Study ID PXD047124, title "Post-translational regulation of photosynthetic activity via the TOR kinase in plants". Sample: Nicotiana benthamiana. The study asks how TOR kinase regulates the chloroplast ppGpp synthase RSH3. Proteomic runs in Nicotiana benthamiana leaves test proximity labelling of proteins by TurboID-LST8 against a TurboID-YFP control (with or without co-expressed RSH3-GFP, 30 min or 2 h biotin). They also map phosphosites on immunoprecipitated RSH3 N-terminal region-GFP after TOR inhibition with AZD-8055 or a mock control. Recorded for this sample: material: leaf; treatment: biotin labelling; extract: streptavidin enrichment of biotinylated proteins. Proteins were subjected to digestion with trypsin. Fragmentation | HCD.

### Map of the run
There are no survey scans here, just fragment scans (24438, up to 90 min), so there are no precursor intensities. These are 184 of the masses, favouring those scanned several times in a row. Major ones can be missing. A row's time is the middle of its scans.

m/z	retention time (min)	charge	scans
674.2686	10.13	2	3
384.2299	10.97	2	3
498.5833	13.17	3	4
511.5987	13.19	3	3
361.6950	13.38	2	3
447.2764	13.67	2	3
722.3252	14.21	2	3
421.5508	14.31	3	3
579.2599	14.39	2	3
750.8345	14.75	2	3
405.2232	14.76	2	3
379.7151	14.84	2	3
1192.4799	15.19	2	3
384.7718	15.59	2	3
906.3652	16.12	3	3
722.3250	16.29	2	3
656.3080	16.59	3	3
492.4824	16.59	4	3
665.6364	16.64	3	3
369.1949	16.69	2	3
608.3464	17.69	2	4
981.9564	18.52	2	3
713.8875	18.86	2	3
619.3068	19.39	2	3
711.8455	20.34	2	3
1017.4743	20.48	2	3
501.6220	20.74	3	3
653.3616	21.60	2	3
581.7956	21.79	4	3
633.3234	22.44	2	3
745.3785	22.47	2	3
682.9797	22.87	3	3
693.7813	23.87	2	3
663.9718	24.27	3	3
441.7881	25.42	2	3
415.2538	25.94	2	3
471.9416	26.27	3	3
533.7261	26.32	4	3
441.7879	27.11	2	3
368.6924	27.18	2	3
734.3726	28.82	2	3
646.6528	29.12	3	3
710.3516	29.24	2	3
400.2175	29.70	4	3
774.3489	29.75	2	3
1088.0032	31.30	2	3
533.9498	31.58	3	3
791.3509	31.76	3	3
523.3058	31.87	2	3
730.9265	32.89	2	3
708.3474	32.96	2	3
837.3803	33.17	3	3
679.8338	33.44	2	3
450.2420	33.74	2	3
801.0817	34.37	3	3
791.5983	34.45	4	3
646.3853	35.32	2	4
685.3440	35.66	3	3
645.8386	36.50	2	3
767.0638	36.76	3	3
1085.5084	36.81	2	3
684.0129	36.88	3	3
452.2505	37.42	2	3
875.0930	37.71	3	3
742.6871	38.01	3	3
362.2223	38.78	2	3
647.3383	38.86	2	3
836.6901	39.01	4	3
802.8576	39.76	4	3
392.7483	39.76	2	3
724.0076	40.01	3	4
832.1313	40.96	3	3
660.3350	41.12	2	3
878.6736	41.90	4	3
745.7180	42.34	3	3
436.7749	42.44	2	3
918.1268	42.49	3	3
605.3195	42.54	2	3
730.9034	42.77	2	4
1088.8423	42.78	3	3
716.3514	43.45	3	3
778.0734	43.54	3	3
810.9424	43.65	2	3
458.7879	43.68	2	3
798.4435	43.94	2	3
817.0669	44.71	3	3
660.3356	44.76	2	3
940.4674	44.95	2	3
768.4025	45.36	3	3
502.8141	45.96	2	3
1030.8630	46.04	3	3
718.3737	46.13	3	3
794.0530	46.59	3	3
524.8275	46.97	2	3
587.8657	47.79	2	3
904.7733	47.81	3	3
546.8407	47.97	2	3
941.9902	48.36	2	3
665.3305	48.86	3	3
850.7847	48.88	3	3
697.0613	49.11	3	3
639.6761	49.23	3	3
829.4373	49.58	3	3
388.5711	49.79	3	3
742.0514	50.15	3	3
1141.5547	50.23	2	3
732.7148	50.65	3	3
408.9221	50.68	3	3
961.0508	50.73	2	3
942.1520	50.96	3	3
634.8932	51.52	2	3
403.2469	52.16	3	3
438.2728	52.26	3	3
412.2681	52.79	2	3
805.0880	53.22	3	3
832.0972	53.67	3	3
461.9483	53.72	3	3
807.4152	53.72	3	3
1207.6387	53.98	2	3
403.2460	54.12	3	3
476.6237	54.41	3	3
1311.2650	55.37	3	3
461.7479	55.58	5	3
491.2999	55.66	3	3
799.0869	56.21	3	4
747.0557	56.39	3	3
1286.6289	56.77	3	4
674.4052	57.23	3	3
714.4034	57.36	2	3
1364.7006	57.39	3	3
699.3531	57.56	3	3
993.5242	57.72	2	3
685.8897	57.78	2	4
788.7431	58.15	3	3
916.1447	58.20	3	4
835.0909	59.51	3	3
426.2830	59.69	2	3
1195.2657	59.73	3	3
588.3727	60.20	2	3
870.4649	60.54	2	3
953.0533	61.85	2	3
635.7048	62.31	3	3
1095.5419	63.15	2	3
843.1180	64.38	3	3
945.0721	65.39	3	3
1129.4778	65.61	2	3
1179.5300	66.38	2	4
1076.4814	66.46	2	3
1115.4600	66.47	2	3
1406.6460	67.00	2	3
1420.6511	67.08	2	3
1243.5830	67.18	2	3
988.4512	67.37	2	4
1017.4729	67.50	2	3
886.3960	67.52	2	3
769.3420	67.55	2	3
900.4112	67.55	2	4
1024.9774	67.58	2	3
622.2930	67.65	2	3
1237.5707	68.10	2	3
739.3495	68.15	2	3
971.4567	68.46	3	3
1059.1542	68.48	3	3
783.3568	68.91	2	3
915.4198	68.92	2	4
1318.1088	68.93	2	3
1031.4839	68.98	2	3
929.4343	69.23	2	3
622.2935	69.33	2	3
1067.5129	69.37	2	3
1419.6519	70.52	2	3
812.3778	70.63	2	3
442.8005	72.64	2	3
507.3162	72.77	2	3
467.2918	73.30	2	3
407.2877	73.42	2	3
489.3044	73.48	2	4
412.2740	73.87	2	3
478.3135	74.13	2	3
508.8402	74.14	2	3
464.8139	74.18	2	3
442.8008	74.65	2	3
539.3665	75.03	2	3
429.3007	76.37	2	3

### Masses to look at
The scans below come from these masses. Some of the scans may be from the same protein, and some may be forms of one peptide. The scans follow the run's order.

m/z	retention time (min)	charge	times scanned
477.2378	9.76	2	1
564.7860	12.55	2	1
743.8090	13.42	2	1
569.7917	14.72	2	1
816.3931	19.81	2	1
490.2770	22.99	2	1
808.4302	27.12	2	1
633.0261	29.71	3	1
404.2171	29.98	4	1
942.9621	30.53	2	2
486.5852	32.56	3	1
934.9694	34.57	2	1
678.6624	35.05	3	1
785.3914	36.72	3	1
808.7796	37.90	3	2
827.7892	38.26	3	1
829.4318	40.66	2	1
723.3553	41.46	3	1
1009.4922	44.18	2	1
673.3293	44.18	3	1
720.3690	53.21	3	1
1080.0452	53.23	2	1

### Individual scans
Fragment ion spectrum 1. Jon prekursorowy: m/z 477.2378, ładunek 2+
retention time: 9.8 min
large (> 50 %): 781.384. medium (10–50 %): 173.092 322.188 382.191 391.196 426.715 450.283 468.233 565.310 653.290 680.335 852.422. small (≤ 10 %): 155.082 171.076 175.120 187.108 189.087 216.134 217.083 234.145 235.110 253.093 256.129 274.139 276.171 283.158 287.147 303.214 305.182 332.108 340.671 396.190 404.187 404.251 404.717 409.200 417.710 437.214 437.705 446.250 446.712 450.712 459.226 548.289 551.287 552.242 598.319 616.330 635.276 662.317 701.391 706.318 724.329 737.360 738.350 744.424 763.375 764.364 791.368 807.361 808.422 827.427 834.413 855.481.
Candidate: TATDDFRK (99%)
Fragment matches:
b2-H2O: 155.082
b2: 173.092
int. TD-CO: 189.087
int. TD: 217.083
b3-H2O: 256.129
b3: 274.139
y4²⁺: 283.158
y2: 303.214
int. TDD: 332.108
y5²⁺: 340.671
y6-H2O²⁺: 382.191
y6²⁺: 391.196
b7²⁺: 404.187
y7-H2O²⁺: 417.710
y7²⁺: 426.715
y3: 450.283
p-H2O²⁺: 468.233
y4-NH3: 548.289
y4: 565.310
y5: 680.335
y6-H2O: 763.375
y6-NH3: 764.364
y6: 781.384
b7: 807.361
y7-H2O: 834.413
y7: 852.422

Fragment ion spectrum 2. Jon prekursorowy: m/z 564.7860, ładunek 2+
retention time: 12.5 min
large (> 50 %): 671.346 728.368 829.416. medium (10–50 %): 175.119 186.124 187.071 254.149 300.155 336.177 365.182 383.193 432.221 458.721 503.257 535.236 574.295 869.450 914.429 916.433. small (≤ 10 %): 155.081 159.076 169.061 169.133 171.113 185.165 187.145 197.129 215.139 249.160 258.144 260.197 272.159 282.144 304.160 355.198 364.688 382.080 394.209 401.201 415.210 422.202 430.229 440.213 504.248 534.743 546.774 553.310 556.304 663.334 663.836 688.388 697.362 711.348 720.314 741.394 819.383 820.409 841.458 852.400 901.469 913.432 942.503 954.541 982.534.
Candidate: EGLTGPAAQER (99%)
Fragment matches:
int. GP: 155.081
a2: 159.076
b2-H2O: 169.061
int. GL: 171.113
y1: 175.119
b2: 187.071
int. LT-CO: 187.145
int. LT-H2O: 197.129
int. LT: 215.139
a3: 272.159
b3-H2O: 282.144
b3: 300.155
y2: 304.160
y6²⁺: 336.177
y7²⁺: 364.688
b4-H2O: 383.193
b4: 401.201
y8²⁺: 415.210
y3: 432.221
b5-H2O: 440.213
y4: 503.257
y5: 574.295
y6: 671.346
y7-NH3: 711.348
y7: 728.368
y8: 829.416
y9: 942.503
Probably mixed in: RAPIDSTQLK (2+), giving y2 260.197, b5 553.310, b7 741.394, b8 869.450, b9 982.534

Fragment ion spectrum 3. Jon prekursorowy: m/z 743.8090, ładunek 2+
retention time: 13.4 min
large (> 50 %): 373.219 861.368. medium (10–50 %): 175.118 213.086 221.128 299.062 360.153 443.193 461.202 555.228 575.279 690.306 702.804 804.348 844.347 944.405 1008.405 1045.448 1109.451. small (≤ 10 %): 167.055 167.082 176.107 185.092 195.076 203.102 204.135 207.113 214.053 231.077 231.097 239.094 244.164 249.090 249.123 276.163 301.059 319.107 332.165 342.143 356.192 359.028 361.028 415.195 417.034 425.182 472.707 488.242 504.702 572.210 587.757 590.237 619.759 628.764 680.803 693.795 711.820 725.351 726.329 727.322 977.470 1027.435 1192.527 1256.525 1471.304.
Candidate: ETFTM(ox)GNDSDPTR (99%)
Fragment matches:
y1: 175.118
a2: 203.102
b2-H2O: 213.086
int. TF-CO: 221.128
int. TM(ox)-H2O: 231.077
b2: 231.097
int. TM(ox): 249.090
int. TF: 249.123
y2: 276.163
int. M(ox)GN: 319.107
y3-NH3: 356.192
b3-H2O: 360.153
y3: 373.219
b4-H2O: 461.202
y9-CH4SO²⁺: 472.707
y4: 488.242
y9²⁺: 504.702
y10²⁺: 555.228
y5: 575.279
y11-H2O²⁺: 619.759
y11²⁺: 628.764
y6: 690.306
y7: 804.348
y8-NH3: 844.347
y8: 861.368
y9-CH4SO: 944.405
y9: 1008.405
y10-CH4SO: 1045.448
y10: 1109.451
y11-CH4SO: 1192.527
y11: 1256.525

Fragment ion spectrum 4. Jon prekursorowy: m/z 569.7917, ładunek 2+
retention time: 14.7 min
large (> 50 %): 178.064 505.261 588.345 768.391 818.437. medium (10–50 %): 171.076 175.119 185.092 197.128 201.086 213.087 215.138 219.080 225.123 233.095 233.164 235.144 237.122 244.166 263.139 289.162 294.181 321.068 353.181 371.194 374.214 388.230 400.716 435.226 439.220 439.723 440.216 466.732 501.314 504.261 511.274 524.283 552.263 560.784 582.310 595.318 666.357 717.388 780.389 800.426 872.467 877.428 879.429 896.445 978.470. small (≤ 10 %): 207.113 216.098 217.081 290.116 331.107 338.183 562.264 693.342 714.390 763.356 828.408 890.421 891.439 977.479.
Candidate: ELQWAHAQR (99%)
Fragment matches:
y1: 175.119
a2: 215.138
b2-H2O: 225.123
b3-H2O: 353.181
b3: 371.194
y3: 374.214
y7-NH3²⁺: 440.216
y4: 511.274
p-H2O²⁺: 560.784
y5: 582.310
y6: 768.391
y7-NH3: 879.429
y7: 896.445
Probably mixed in: C(cam)C(cam)TESLVNR (2+), giving y2 289.162, b2 321.068, y3 388.230, y4 501.314, y5 588.345, y6 717.388, y7 818.437, y8 978.470

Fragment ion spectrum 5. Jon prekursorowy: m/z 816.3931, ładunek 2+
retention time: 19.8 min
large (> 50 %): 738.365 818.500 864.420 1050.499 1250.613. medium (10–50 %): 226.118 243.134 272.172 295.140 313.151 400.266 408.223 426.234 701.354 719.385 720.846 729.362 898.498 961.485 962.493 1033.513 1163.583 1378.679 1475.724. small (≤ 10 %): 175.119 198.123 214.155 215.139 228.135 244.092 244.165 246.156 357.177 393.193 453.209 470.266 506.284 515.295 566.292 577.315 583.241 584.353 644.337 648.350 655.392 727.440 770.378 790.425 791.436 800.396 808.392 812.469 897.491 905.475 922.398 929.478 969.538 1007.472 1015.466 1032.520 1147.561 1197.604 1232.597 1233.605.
Candidate: IEENNAGNAAAALM(ox)AR (90%)
Fragment matches:
y1: 175.119
a2: 215.139
b2: 243.134
y2: 246.156
y3: 393.193
y4: 506.284
y5: 577.315
b5-NH3: 583.241
y6-CH4SO: 584.353
y6: 648.350
y7-CH4SO: 655.392
y7: 719.385
y8: 790.425
y10-CH4SO: 897.491
y10: 961.485
y11: 1032.520

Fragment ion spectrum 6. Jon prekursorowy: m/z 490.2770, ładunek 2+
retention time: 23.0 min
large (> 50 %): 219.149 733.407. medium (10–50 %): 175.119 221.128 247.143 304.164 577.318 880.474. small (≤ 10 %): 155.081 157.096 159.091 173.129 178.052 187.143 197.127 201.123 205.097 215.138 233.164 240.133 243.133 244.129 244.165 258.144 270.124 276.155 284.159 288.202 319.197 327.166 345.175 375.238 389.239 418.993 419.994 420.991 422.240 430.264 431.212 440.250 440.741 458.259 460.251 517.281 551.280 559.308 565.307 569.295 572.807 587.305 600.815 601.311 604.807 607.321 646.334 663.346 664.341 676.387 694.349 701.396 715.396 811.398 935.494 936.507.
Candidate: VFGVSTLEK (99%)
Fragment matches:
int. GV: 157.096
int. TL-CO: 187.143
int. TL-H2O: 197.127
int. FG: 205.097
int. TL: 215.138
a2: 219.149
int. LE: 243.133
int. GVS: 244.129
b2: 247.143
y2-H2O: 258.144
y2: 276.155
b3: 304.164
int. GVST: 345.175
y3: 389.239
int. STLE: 431.212
y8²⁺: 440.741
y5-H2O: 559.308
y5: 577.318
y6: 676.387
y7-H2O: 715.396
y7: 733.407
y8: 880.474

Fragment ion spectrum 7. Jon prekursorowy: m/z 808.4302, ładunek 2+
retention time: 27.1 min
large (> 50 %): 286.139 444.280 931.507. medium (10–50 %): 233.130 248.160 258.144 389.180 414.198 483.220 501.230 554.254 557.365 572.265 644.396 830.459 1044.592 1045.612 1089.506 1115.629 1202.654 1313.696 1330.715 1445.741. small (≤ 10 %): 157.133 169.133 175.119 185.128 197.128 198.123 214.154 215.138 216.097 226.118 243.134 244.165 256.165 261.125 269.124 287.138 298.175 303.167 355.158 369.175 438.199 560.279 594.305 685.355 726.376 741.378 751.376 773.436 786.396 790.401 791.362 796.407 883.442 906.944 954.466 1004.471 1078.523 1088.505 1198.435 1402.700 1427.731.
Candidate: (cam)-IDQSALTGESLPVTK (90%)
Fragment matches:
int. AL-CO: 157.133
int. PV-CO: 169.133
int. AL: 185.128
int. PV: 197.128
int. LT: 215.138
int. QS: 216.097
y2: 248.160
a2: 258.144
b2: 286.139
int. SLP: 298.175
b3: 414.198
y4: 444.280
b4-H2O: 483.220
b4: 501.230
b5-H2O: 554.254
y5: 557.365
b5: 572.265
y6: 644.396
b6: 685.355
y7: 773.436
b7: 786.396
y8: 830.459
y9: 931.507
y10: 1044.592
y11: 1115.629
y12: 1202.654
y13-NH3: 1313.696
y13: 1330.715
y14-H2O: 1427.731
y14: 1445.741

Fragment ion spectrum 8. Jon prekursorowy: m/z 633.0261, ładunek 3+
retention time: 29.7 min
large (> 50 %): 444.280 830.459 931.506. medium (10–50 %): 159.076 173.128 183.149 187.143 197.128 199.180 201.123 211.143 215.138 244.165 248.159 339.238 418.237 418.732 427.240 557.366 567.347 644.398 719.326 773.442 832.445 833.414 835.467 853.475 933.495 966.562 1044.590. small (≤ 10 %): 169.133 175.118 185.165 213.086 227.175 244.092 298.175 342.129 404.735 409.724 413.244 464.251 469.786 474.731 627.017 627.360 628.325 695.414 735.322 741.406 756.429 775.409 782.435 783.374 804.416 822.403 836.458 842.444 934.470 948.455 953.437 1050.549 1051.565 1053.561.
Compared with scan 7, the neutral mass is about 281.21 Da heavier. Shared peaks include that scan's y2, y4, y5, y6, y7, y8, y9 and y10. Moved by the same mass: scan 7's b2 to 567.347 (b5 here), b4 to 782.435 (b7 here), b5 to 853.475 (b8 here), b6 to 966.562 (b9 here).
Candidate: PLKIDQSALTGESLPVTK (99%)
Fragment matches:
int. SA: 159.076
int. PV-CO: 169.133
int. SL-CO: 173.128
a2: 183.149
int. LT-CO: 187.143
int. PV: 197.128
int. SL: 201.123
b2: 211.143
int. LT: 215.138
int. DQ: 244.092
y2: 248.159
int. SLP: 298.175
b3: 339.238
b8-H2O²⁺: 418.237
b8-NH3²⁺: 418.732
b8²⁺: 427.240
y4: 444.280
y5: 557.366
b5: 567.347
p-H2O³⁺: 627.017
y6: 644.398
y7: 773.442
b7: 782.435
y8: 830.459
b8-H2O: 835.467
b8: 853.475
y9: 931.506
b9: 966.562
y10: 1044.590

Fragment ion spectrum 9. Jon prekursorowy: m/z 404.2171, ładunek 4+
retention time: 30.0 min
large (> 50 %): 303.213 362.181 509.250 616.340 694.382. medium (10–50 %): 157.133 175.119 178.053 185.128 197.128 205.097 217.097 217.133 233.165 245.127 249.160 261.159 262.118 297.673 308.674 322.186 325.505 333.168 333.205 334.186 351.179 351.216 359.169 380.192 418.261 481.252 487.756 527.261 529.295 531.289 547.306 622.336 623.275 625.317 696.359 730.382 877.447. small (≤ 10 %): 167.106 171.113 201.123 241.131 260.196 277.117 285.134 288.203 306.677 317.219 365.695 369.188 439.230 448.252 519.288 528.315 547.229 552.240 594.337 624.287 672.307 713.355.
Candidate: EIHFLPFNPTDKR (99%)
Fragment matches:
y1: 175.119
int. PF-CO: 217.133
int. FL-CO: 233.165
int. PF: 245.127
int. FL: 261.159
int. FN: 262.118
int. HF: 285.134
y2: 303.213
y5²⁺: 308.674
y8³⁺: 325.505
int. PFN: 359.169
b3-H2O: 362.181
y6²⁺: 365.695
b3: 380.192
y7²⁺: 439.230
y8²⁺: 487.756
b4-H2O: 509.250
y4: 519.288
b4: 527.261
y5: 616.340
b5-H2O: 622.336
y6-NH3: 713.355
y6: 730.382
y7: 877.447

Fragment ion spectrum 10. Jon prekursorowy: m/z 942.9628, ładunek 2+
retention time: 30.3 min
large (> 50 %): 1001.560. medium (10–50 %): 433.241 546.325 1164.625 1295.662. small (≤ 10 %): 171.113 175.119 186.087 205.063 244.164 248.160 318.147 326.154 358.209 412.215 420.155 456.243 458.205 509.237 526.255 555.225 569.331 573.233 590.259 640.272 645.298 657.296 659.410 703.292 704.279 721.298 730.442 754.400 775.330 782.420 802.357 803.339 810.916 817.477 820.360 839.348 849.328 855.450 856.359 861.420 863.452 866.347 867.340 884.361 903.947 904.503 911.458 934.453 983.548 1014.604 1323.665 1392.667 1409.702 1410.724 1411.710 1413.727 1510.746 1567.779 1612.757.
Candidate: LGM(ox)GTNMYPSSALLGQTK (99%)
Fragment matches:
b2: 171.113
int. GQ: 186.087
int. GM(ox): 205.063
y2: 248.160
b3: 318.147
y3-H2O: 358.209
b5-CH4SO: 412.215
int. M(ox)GTN: 420.155
y4: 433.241
int. PSSAL: 456.243
b5-H2O: 458.205
y5: 546.325
int. PSSALL: 569.331
b6-NH3: 573.233
b6: 590.259
b7-CH4SO: 657.296
y6: 659.410
b7-H2O: 703.292
b7-NH3: 704.279
b7: 721.298
y7: 730.442
y8: 817.477
b8-CH4SO: 820.360
b8-H2O: 866.347
b8-NH3: 867.340
b8: 884.361
y9: 904.503
p-NH3²⁺: 934.453
y10-H2O: 983.548
y10: 1001.560
y11: 1164.625
y12: 1295.662
y13-NH3: 1392.667
y13: 1409.702
y14: 1510.746
y15: 1567.779

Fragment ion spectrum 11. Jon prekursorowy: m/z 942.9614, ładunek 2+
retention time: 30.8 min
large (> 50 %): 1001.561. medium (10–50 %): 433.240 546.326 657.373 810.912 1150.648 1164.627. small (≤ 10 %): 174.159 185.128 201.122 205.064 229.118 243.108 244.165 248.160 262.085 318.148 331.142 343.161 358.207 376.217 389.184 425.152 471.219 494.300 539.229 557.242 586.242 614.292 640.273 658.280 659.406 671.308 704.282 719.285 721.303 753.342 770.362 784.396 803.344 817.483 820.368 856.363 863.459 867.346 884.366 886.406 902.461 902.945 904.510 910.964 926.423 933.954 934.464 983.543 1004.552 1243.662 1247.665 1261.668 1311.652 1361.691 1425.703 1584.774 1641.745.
Same precursor as scan 10. A modification may sit on another residue here, which would move the fragments between the two sites. Recurring here: scan 10's y2, y4, y5, y6, y8, y9, y10 and y11.
Candidate: LGMGTNM(ox)YPSSALLGQTK (95%)
Fragment matches:
int. AL: 185.128
y2: 248.160
int. NM(ox): 262.085
int. PSSA: 343.161
y3-H2O: 358.207
y3: 376.217
int. NM(ox)Y: 425.152
y4: 433.240
y5: 546.326
b6-NH3: 557.242
y6: 659.406
b7-NH3: 704.282
b7: 721.303
y8: 817.483
b8-CH4SO: 820.368
a8: 856.363
b8-NH3: 867.346
b8: 884.366
y17²⁺: 886.406
y9: 904.510
p-CH4SO²⁺: 910.964
p-H2O²⁺: 933.954
p-NH3²⁺: 934.464
y10-H2O: 983.543
y10: 1001.561
y11: 1164.627
y12-CH4SO: 1247.665
y12: 1311.652
y13: 1425.703

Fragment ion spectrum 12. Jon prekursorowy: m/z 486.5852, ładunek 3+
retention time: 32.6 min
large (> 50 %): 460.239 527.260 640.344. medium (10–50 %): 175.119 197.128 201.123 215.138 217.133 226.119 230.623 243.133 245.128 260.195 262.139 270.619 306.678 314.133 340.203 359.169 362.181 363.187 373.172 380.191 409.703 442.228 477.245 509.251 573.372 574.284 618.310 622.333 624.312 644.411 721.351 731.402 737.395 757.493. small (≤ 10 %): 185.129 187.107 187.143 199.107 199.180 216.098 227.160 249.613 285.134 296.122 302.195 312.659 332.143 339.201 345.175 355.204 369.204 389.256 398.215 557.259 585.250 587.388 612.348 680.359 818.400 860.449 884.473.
Against scan 9, this peptide measures about 156.11 Da lighter. The peaks in common include that scan's b3 and b4. Shifted by that mass, divided by the ion's charge: scan 9's y4 to 363.187 (y3 here), y5 to 460.239 (y4 here), y5²⁺ to 230.623 (y4²⁺ here), y6 to 574.284 (y5 here), y7 to 721.351 (y6 here).
Candidate: EIHFLPFNPTDK (99%)
Fragment matches:
int. PT: 199.107
a2: 215.138
int. PF-CO: 217.133
y4²⁺: 230.623
b2: 243.133
int. PF: 245.128
y2: 262.139
int. HF: 285.134
int. PTD-H2O: 296.122
int. PTD: 314.133
y3-H2O: 345.175
int. PFN: 359.169
b3-H2O: 362.181
y3: 363.187
b6²⁺: 369.204
b3: 380.191
int. IHF: 398.215
y7²⁺: 409.703
y4-H2O: 442.228
y4: 460.239
b4-H2O: 509.251
b4: 527.260
y5-NH3: 557.259
y5: 574.284
a5: 612.348
b5-H2O: 622.333
b5: 640.344
y6: 721.351
b6: 737.395
y7: 818.400
b7: 884.473

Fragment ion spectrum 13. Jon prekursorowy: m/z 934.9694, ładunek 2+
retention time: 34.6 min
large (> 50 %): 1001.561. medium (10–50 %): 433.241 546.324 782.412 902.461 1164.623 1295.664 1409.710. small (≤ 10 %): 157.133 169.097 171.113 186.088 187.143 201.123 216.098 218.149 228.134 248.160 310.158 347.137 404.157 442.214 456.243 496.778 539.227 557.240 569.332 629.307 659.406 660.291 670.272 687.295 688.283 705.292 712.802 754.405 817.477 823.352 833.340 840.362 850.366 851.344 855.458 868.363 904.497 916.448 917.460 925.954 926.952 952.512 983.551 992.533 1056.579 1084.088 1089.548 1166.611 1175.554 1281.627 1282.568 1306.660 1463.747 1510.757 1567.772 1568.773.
Relative to scan 11, this peptide measures about 15.98 Da lighter. Recurring here: scan 11's y2, y4, y5, y6, y8, y9, y10 and y11. Moved by the same mass: that scan's b8 to 868.363, y12 to 1295.664, y13 to 1409.710.
Candidate: LGMGTNMYPSSALLGQTK (99%)
Fragment matches:
b2: 171.113
int. GQ: 186.088
int. TN: 216.098
y2: 248.160
int. TNM: 347.137
int. MGTN: 404.157
y4: 433.241
b5-H2O: 442.214
int. PSSAL: 456.243
y5: 546.324
b6-NH3: 557.240
int. PSSALL: 569.332
y6: 659.406
b7-H2O: 687.295
b7-NH3: 688.283
y8: 817.477
b8-H2O: 850.366
b8-NH3: 851.344
b8: 868.363
y9: 904.497
p-H2O²⁺: 925.954
y10-H2O: 983.551
y10: 1001.561
y11: 1164.623
y12: 1295.664
y13: 1409.710
y14: 1510.757
y15: 1567.772
y15 iso1: 1568.773

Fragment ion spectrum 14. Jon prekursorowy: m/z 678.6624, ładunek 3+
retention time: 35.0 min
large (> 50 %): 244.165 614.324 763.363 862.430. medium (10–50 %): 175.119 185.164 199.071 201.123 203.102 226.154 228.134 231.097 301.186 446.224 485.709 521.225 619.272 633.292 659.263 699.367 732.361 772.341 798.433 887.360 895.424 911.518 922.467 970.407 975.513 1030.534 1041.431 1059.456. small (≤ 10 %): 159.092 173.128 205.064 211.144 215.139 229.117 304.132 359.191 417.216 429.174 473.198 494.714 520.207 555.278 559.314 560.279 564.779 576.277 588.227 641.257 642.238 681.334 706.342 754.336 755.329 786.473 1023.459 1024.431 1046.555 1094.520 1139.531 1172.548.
Candidate: TENQDAIDTAIVGM(ox)LSDPK (99%)
Fragment matches:
int. LS-CO: 173.128
int. LS: 201.123
a2: 203.102
int. GM(ox): 205.064
y2-H2O: 226.154
int. ID: 229.117
b2: 231.097
y2: 244.165
int. VGM(ox): 304.132
y3: 359.191
int. IVGM(ox): 417.216
int. NQDA: 429.174
y4: 446.224
b4: 473.198
y5: 559.314
b5: 588.227
b6-H2O: 641.257
b6-NH3: 642.238
b6: 659.263
y7-CH4SO: 699.367
y6: 706.342
b7-H2O: 754.336
y7: 763.363
b7: 772.341
y8-CH4SO: 798.433
y8: 862.430
y9-CH4SO: 911.518
b9-H2O: 970.407
y9: 975.513
y10: 1046.555
b10: 1059.456
b11: 1172.548

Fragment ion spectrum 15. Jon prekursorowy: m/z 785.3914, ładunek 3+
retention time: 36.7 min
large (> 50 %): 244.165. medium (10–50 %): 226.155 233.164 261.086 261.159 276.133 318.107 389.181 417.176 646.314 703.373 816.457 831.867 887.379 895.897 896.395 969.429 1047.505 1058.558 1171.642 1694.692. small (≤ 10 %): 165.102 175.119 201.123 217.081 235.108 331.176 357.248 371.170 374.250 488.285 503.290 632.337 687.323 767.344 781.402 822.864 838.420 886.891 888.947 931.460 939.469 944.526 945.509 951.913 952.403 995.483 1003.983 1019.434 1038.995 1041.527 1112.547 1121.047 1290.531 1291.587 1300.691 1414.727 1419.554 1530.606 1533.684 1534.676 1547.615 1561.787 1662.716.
Candidate: IFSETTNFNELNQLAEEAKR (99%)
Fragment matches:
y1: 175.119
a2: 233.164
b2: 261.159
y3: 374.250
y4: 503.290
y5: 632.337
y6: 703.373
y13²⁺: 781.402
y7: 816.457
y14²⁺: 838.420
y15²⁺: 888.947
y16²⁺: 939.469
y8: 944.526
y17-NH3²⁺: 995.483
y17²⁺: 1003.983
y18-NH3²⁺: 1038.995
y9-NH3: 1041.527
y18²⁺: 1047.505
y9: 1058.558
y19²⁺: 1121.047
y10: 1171.642
y11: 1300.691
y12: 1414.727
y13: 1561.787

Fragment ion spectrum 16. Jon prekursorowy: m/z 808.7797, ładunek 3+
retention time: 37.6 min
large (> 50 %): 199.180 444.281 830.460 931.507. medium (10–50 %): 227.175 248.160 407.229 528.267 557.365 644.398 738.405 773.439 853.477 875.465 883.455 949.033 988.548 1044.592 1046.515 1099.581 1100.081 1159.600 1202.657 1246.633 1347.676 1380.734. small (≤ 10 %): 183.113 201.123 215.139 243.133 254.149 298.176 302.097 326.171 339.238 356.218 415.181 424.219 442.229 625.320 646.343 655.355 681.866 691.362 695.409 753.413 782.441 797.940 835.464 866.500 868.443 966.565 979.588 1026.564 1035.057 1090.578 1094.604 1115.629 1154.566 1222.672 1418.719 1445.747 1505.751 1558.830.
Against scan 8, the neutral mass is about 527.26 Da heavier. The peaks in common include scan 8's y2, y4, y5, y6, y7, y8, y9 and y10. Moved by the same mass: that scan's b2 to 738.405 (b7 here), b3 to 866.500 (b8 here), b5 to 1094.604 (b10 here), b8 to 1380.734 (b13 here).
Candidate: LLEGDPLKIDQSALTGESLPVTK (99%)
Fragment matches:
int. SL-H2O: 183.113
a2: 199.180
int. SL: 201.123
int. LT: 215.139
b2: 227.175
int. LE: 243.133
y2: 248.160
int. SLP: 298.176
int. EGD: 302.097
int. DPL: 326.171
int. PLK: 339.238
b3: 356.218
int. LEGD: 415.181
y4: 444.281
b5: 528.267
y5: 557.365
b6: 625.320
y6: 644.398
b12-H2O²⁺: 646.343
b12²⁺: 655.355
b13-H2O²⁺: 681.866
int. PLKIDQ: 695.409
b7: 738.405
y7: 773.439
b15²⁺: 797.940
y8: 830.460
b8: 866.500
y9: 931.507
y18²⁺: 949.033
b9: 979.588
y20²⁺: 1035.057
y10: 1044.592
y21-H2O²⁺: 1090.578
b10: 1094.604
y21²⁺: 1099.581
y21²⁺ iso1: 1100.081
y11: 1115.629
y12: 1202.657
b11: 1222.672
b13: 1380.734
y14: 1445.747
y15: 1558.830

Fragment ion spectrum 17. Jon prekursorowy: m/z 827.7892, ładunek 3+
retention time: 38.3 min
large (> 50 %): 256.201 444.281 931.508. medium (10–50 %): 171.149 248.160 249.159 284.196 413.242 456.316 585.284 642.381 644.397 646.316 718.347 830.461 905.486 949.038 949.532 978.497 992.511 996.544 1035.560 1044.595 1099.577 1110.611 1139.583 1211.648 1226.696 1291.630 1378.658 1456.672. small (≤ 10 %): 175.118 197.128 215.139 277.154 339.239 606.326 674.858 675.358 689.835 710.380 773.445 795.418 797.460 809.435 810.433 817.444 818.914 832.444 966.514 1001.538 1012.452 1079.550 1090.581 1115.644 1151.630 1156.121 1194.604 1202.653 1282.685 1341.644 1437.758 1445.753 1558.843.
Relative to scan 16, this peptide measures about 57.03 Da heavier. Recurring here: that scan's y9, y10, y11, y12, y14, y15, y18²⁺ and y21²⁺. Shifted by that mass: that scan's b2 to 284.196, b3 to 413.242, b5 to 585.284, b7 to 795.418, b10 to 1151.630.
Candidate: (cam)-LLEGDPLKIDQSALTGESLPVTK (85%)
Fragment matches:
int. PV: 197.128
int. LT: 215.139
y2: 248.160
a2: 256.201
b2: 284.196
int. PLK: 339.239
b3: 413.242
y4: 444.281
b5: 585.284
y6: 644.397
b12-H2O²⁺: 674.858
b12-NH3²⁺: 675.358
b13-H2O²⁺: 710.380
y7: 773.445
b7: 795.418
b15-H2O²⁺: 817.444
y8: 830.461
y9: 931.508
y18²⁺: 949.038
y18²⁺ iso1: 949.532
y10: 1044.595
y21-H2O²⁺: 1090.581
y21²⁺: 1099.577
y11: 1115.644
b10: 1151.630
y22²⁺: 1156.121
y12: 1202.653
b13: 1437.758
y14: 1445.753
y15: 1558.843

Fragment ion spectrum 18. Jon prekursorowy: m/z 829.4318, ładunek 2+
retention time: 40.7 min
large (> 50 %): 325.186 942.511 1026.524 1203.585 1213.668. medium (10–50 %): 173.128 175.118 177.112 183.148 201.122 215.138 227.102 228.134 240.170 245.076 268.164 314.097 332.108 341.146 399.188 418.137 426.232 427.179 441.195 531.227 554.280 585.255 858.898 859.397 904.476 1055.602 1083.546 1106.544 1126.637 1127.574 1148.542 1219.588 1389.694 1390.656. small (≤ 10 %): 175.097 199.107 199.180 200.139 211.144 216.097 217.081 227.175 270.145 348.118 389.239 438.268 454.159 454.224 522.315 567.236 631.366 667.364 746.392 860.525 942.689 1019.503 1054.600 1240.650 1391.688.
Candidate: DESISALPVDELIEK (99%)
Fragment matches:
a2: 217.081
b2: 245.076
b3-H2O: 314.097
b3: 332.108
y3: 389.239
b4-H2O: 427.179
int. PVDE: 441.195
int. PVDEL: 554.280
b6-H2O: 585.255
y5: 631.366
int. PVDELI: 667.364
y6: 746.392
y8: 942.511
y9: 1055.602
y10: 1126.637
y11: 1213.668

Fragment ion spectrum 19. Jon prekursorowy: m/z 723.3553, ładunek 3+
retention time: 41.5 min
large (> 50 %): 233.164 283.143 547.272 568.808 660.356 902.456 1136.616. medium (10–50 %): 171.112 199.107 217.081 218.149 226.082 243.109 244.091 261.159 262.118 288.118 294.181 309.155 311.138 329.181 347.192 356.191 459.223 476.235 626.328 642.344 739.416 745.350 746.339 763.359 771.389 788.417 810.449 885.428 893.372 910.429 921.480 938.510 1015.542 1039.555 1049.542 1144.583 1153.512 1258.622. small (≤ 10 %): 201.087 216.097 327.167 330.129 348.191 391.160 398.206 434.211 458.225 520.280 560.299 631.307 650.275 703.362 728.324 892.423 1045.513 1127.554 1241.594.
Candidate: LFSEATNFNELNQLAEEAK (99%)
Fragment matches:
int. EA: 201.087
int. TN: 216.097
int. SE: 217.081
y2: 218.149
int. NE-H2O: 226.082
a2: 233.164
int. NQ: 243.109
int. NE: 244.091
b2: 261.159
int. NF: 262.118
int. SEA: 288.118
y3-H2O: 329.181
int. AEE: 330.129
y3: 347.192
b3: 348.191
int. LNQ: 356.191
int. FNE: 391.160
y4-H2O: 458.225
b4-H2O: 459.223
y4: 476.235
y5: 547.272
b6-H2O: 631.307
y6-H2O: 642.344
y6: 660.356
b7-H2O: 745.350
b7-NH3: 746.339
b7: 763.359
y7-NH3: 771.389
y7: 788.417
y8-NH3: 885.428
b8-H2O: 892.423
y8: 902.456
b8: 910.429
y9: 1015.542
y10-NH3: 1127.554
y10: 1144.583
b10: 1153.512
y11-NH3: 1241.594
y11: 1258.622

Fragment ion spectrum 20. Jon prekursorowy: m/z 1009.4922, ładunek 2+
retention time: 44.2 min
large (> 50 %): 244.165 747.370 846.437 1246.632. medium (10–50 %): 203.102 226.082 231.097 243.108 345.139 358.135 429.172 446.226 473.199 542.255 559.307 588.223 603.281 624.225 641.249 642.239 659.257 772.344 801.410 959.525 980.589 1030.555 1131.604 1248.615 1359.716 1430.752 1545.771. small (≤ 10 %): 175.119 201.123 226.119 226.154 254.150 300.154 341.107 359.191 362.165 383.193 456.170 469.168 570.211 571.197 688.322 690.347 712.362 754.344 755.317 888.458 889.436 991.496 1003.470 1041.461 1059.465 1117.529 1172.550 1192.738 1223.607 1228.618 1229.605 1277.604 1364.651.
Against scan 14, the neutral mass is about 16.00 Da lighter. Recurring here: scan 14's b6, b7, b10, b11, y2, y3, y4 and y5. Moved by the same mass: that scan's y6 to 690.347, y7 to 747.370, y8 to 846.437, y9 to 959.525, y10 to 1030.555.
Candidate: TENQDAIDTAIVGMLSDPK (99%)
Fragment matches:
int. LS: 201.123
a2: 203.102
y2-H2O: 226.154
b2: 231.097
int. NQ: 243.108
y2: 244.165
int. DAI: 300.154
b3: 345.139
int. NQD: 358.135
y3: 359.191
int. NQDA: 429.172
y4: 446.226
b4-NH3: 456.170
b4: 473.199
y5: 559.307
b5-H2O: 570.211
b5-NH3: 571.197
b5: 588.223
b6-H2O: 641.249
b6-NH3: 642.239
b6: 659.257
y6: 690.347
y7: 747.370
b7-NH3: 755.317
b7: 772.344
y8: 846.437
y9: 959.525
y10: 1030.555
b10: 1059.465
y11: 1131.604
b11: 1172.550
y12-H2O: 1228.618
y12-NH3: 1229.605
y12: 1246.632
y13: 1359.716
y14: 1430.752
y15: 1545.771

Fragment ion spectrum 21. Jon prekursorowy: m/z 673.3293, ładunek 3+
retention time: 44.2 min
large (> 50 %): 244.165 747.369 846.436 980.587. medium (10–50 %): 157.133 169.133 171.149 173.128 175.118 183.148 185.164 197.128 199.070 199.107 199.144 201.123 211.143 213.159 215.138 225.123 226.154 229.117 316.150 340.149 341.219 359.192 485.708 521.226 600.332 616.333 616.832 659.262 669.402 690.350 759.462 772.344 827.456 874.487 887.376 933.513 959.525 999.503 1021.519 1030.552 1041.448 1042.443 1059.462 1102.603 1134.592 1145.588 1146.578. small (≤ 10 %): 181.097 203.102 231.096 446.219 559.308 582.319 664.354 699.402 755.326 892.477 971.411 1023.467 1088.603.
Same neutral mass as scan 20, at another charge and at about the same time. Shared peaks include that scan's y3, y4, y5, y6, y7, y8, y9 and y10.
Candidate: TENQDAIDTAIVGMLSDPK (99%)
Fragment matches:
a2: 203.102
y2-H2O: 226.154
b2: 231.096
y2: 244.165
int. LSD: 316.150
int. AIVG: 341.219
y3: 359.192
y4: 446.219
y5: 559.308
b6: 659.262
y6: 690.350
y7: 747.369
b7-NH3: 755.326
b7: 772.344
y8: 846.436
b8: 887.376
y9: 959.525
b9-NH3: 971.411
y10: 1030.552
b10-H2O: 1041.448
b10-NH3: 1042.443
b10: 1059.462
Probably mixed in: QTTVVAVQLVPTLPAINVR (3+), giving y1 175.118, b6 600.332, y6 669.402, b7 699.402, b8 827.456, y9 980.587

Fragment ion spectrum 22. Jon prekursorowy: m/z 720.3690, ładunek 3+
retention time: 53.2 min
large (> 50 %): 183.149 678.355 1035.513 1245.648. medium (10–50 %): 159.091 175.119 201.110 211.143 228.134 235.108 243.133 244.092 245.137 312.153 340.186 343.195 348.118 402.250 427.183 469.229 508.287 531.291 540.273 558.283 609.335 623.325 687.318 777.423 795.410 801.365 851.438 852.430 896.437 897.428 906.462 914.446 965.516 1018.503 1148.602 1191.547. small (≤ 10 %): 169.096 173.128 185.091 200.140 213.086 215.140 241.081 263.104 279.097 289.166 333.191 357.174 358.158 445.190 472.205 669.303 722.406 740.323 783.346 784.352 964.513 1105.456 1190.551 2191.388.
Candidate: ETVDLENIPIEEVFENLR (99%)
Fragment matches:
y1: 175.119
int. IP-CO: 183.149
int. NI-CO: 200.140
int. IP: 211.143
b2-H2O: 213.086
int. LE-CO: 215.140
int. NI: 228.134
int. LE: 243.133
int. EN: 244.092
b3-H2O: 312.153
int. PIE: 340.186
int. LEN: 357.174
int. DLE: 358.158
y3: 402.250
b4-H2O: 427.183
b4: 445.190
int. PIEE: 469.229
int. DLEN: 472.205
y4: 531.291
b5-H2O: 540.273
b5: 558.283
y10²⁺: 623.325
b6-H2O: 669.303
y5: 678.355
b6: 687.318
y6: 777.423
b7-H2O: 783.346
b7-H2O iso1: 784.352
b7: 801.365
b8-H2O: 896.437
b8-NH3: 897.428
y7: 906.462
b8: 914.446
y8-NH3: 1018.503
y8: 1035.513
y9: 1148.602
y10: 1245.648

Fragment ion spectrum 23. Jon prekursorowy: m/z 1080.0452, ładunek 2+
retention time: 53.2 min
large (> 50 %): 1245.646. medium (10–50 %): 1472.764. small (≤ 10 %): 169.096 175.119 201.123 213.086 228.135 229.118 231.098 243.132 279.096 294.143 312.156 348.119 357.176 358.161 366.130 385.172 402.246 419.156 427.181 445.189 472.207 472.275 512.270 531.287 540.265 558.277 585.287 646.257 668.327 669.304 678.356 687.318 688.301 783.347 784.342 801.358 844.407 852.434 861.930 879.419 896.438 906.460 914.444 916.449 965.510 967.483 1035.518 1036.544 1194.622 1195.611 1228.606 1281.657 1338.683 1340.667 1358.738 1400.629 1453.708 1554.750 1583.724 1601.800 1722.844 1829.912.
The same neutral mass as scan 22, at another charge and at about the same time. The peaks in common include scan 22's b8, y1, y3, y4, y5, y7, y8 and y10.
Candidate: ETVDLENIPIEEVFENLR (99%)
Fragment matches:
y1: 175.119
int. TV: 201.123
b2-H2O: 213.086
int. NI: 228.135
int. DL: 229.118
b2: 231.098
int. LE: 243.132
b3-H2O: 312.156
int. LEN: 357.176
int. DLE: 358.161
y3: 402.246
b4-H2O: 427.181
b4: 445.189
y4: 531.287
b5-H2O: 540.265
b5: 558.277
b6-H2O: 669.304
y5: 678.356
b6: 687.318
b7-H2O: 783.347
b7-NH3: 784.342
b7: 801.358
b8-H2O: 896.438
y7: 906.460
b8: 914.444
y8: 1035.518
y10-NH3: 1228.606
y10: 1245.646
y11: 1358.738
y12: 1472.764
y13: 1601.800
y15: 1829.912

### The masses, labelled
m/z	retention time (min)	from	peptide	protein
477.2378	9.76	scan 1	TATDDFRK	Plasma membrane ATPase (A0A1U7Y217)
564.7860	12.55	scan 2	EGLTGPAAQER	Plasma membrane ATPase (A0A1U7Y217)
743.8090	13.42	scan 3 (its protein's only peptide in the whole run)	ETFTM(ox)GNDSDPTR	non-specific serine/threonine protein kinase (A0A1U7V9J6) (rests on one peptide)
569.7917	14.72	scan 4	ELQWAHAQR	Plasma membrane ATPase (A0A1U7Y217)
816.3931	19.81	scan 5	IEENNAGNAAAALM(ox)AR	Plasma membrane ATPase (A0A1U7Y217)
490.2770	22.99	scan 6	VFGVSTLEK	a variant or close relative of Plasma membrane ATPase (A0A1U7Y217)
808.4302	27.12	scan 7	(cam)-IDQSALTGESLPVTK	Plasma membrane ATPase (A0A1U7Y217)
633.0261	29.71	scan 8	PLKIDQSALTGESLPVTK	Plasma membrane ATPase (A0A1U7Y217)
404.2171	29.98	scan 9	EIHFLPFNPTDKR	Plasma membrane ATPase (A0A1U7Y217)
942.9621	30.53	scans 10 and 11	LGM(ox)GTNMYPSSALLGQTK	Plasma membrane ATPase (A0A1U7Y217)
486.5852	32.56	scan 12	EIHFLPFNPTDK	Plasma membrane ATPase (A0A1U7Y217)
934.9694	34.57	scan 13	LGMGTNMYPSSALLGQTK	Plasma membrane ATPase (A0A1U7Y217)
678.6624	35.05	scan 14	TENQDAIDTAIVGM(ox)LSDPK	Plasma membrane ATPase (A0A1U7Y217)
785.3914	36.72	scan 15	IFSETTNFNELNQLAEEAKR	a variant or close relative of Plasma membrane ATPase (A0A1U7Y217)
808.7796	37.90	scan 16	LLEGDPLKIDQSALTGESLPVTK	Plasma membrane ATPase (A0A1U7Y217)
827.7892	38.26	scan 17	(cam)-LLEGDPLKIDQSALTGESLPVTK	Plasma membrane ATPase (A0A1U7Y217)
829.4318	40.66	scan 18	DESISALPVDELIEK	a variant or close relative of Plasma membrane ATPase (A0A1U7Y217)
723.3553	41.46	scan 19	LFSEATNFNELNQLAEEAK	Plasma membrane ATPase (A0A1U7Y217)
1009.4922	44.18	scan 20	TENQDAIDTAIVGMLSDPK	Plasma membrane ATPase (A0A1U7Y217)
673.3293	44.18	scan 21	TENQDAIDTAIVGMLSDPK	Plasma membrane ATPase (A0A1U7Y217)
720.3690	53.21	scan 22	ETVDLENIPIEEVFENLR	Plasma membrane ATPase (A0A1U7Y217)
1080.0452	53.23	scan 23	ETVDLENIPIEEVFENLR	Plasma membrane ATPase (A0A1U7Y217)

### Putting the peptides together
- Scans 1, 2, 4, 5, 6, 7, 8, 9, 10, 11, 12, 13, 14, 15, 16, 17, 18, 19, 20, 21, 22 and 23: 16 peptides of Plasma membrane ATPase (LOC104240200, A0A1U7Y217, Nicotiana sylvestris) or of its close relatives.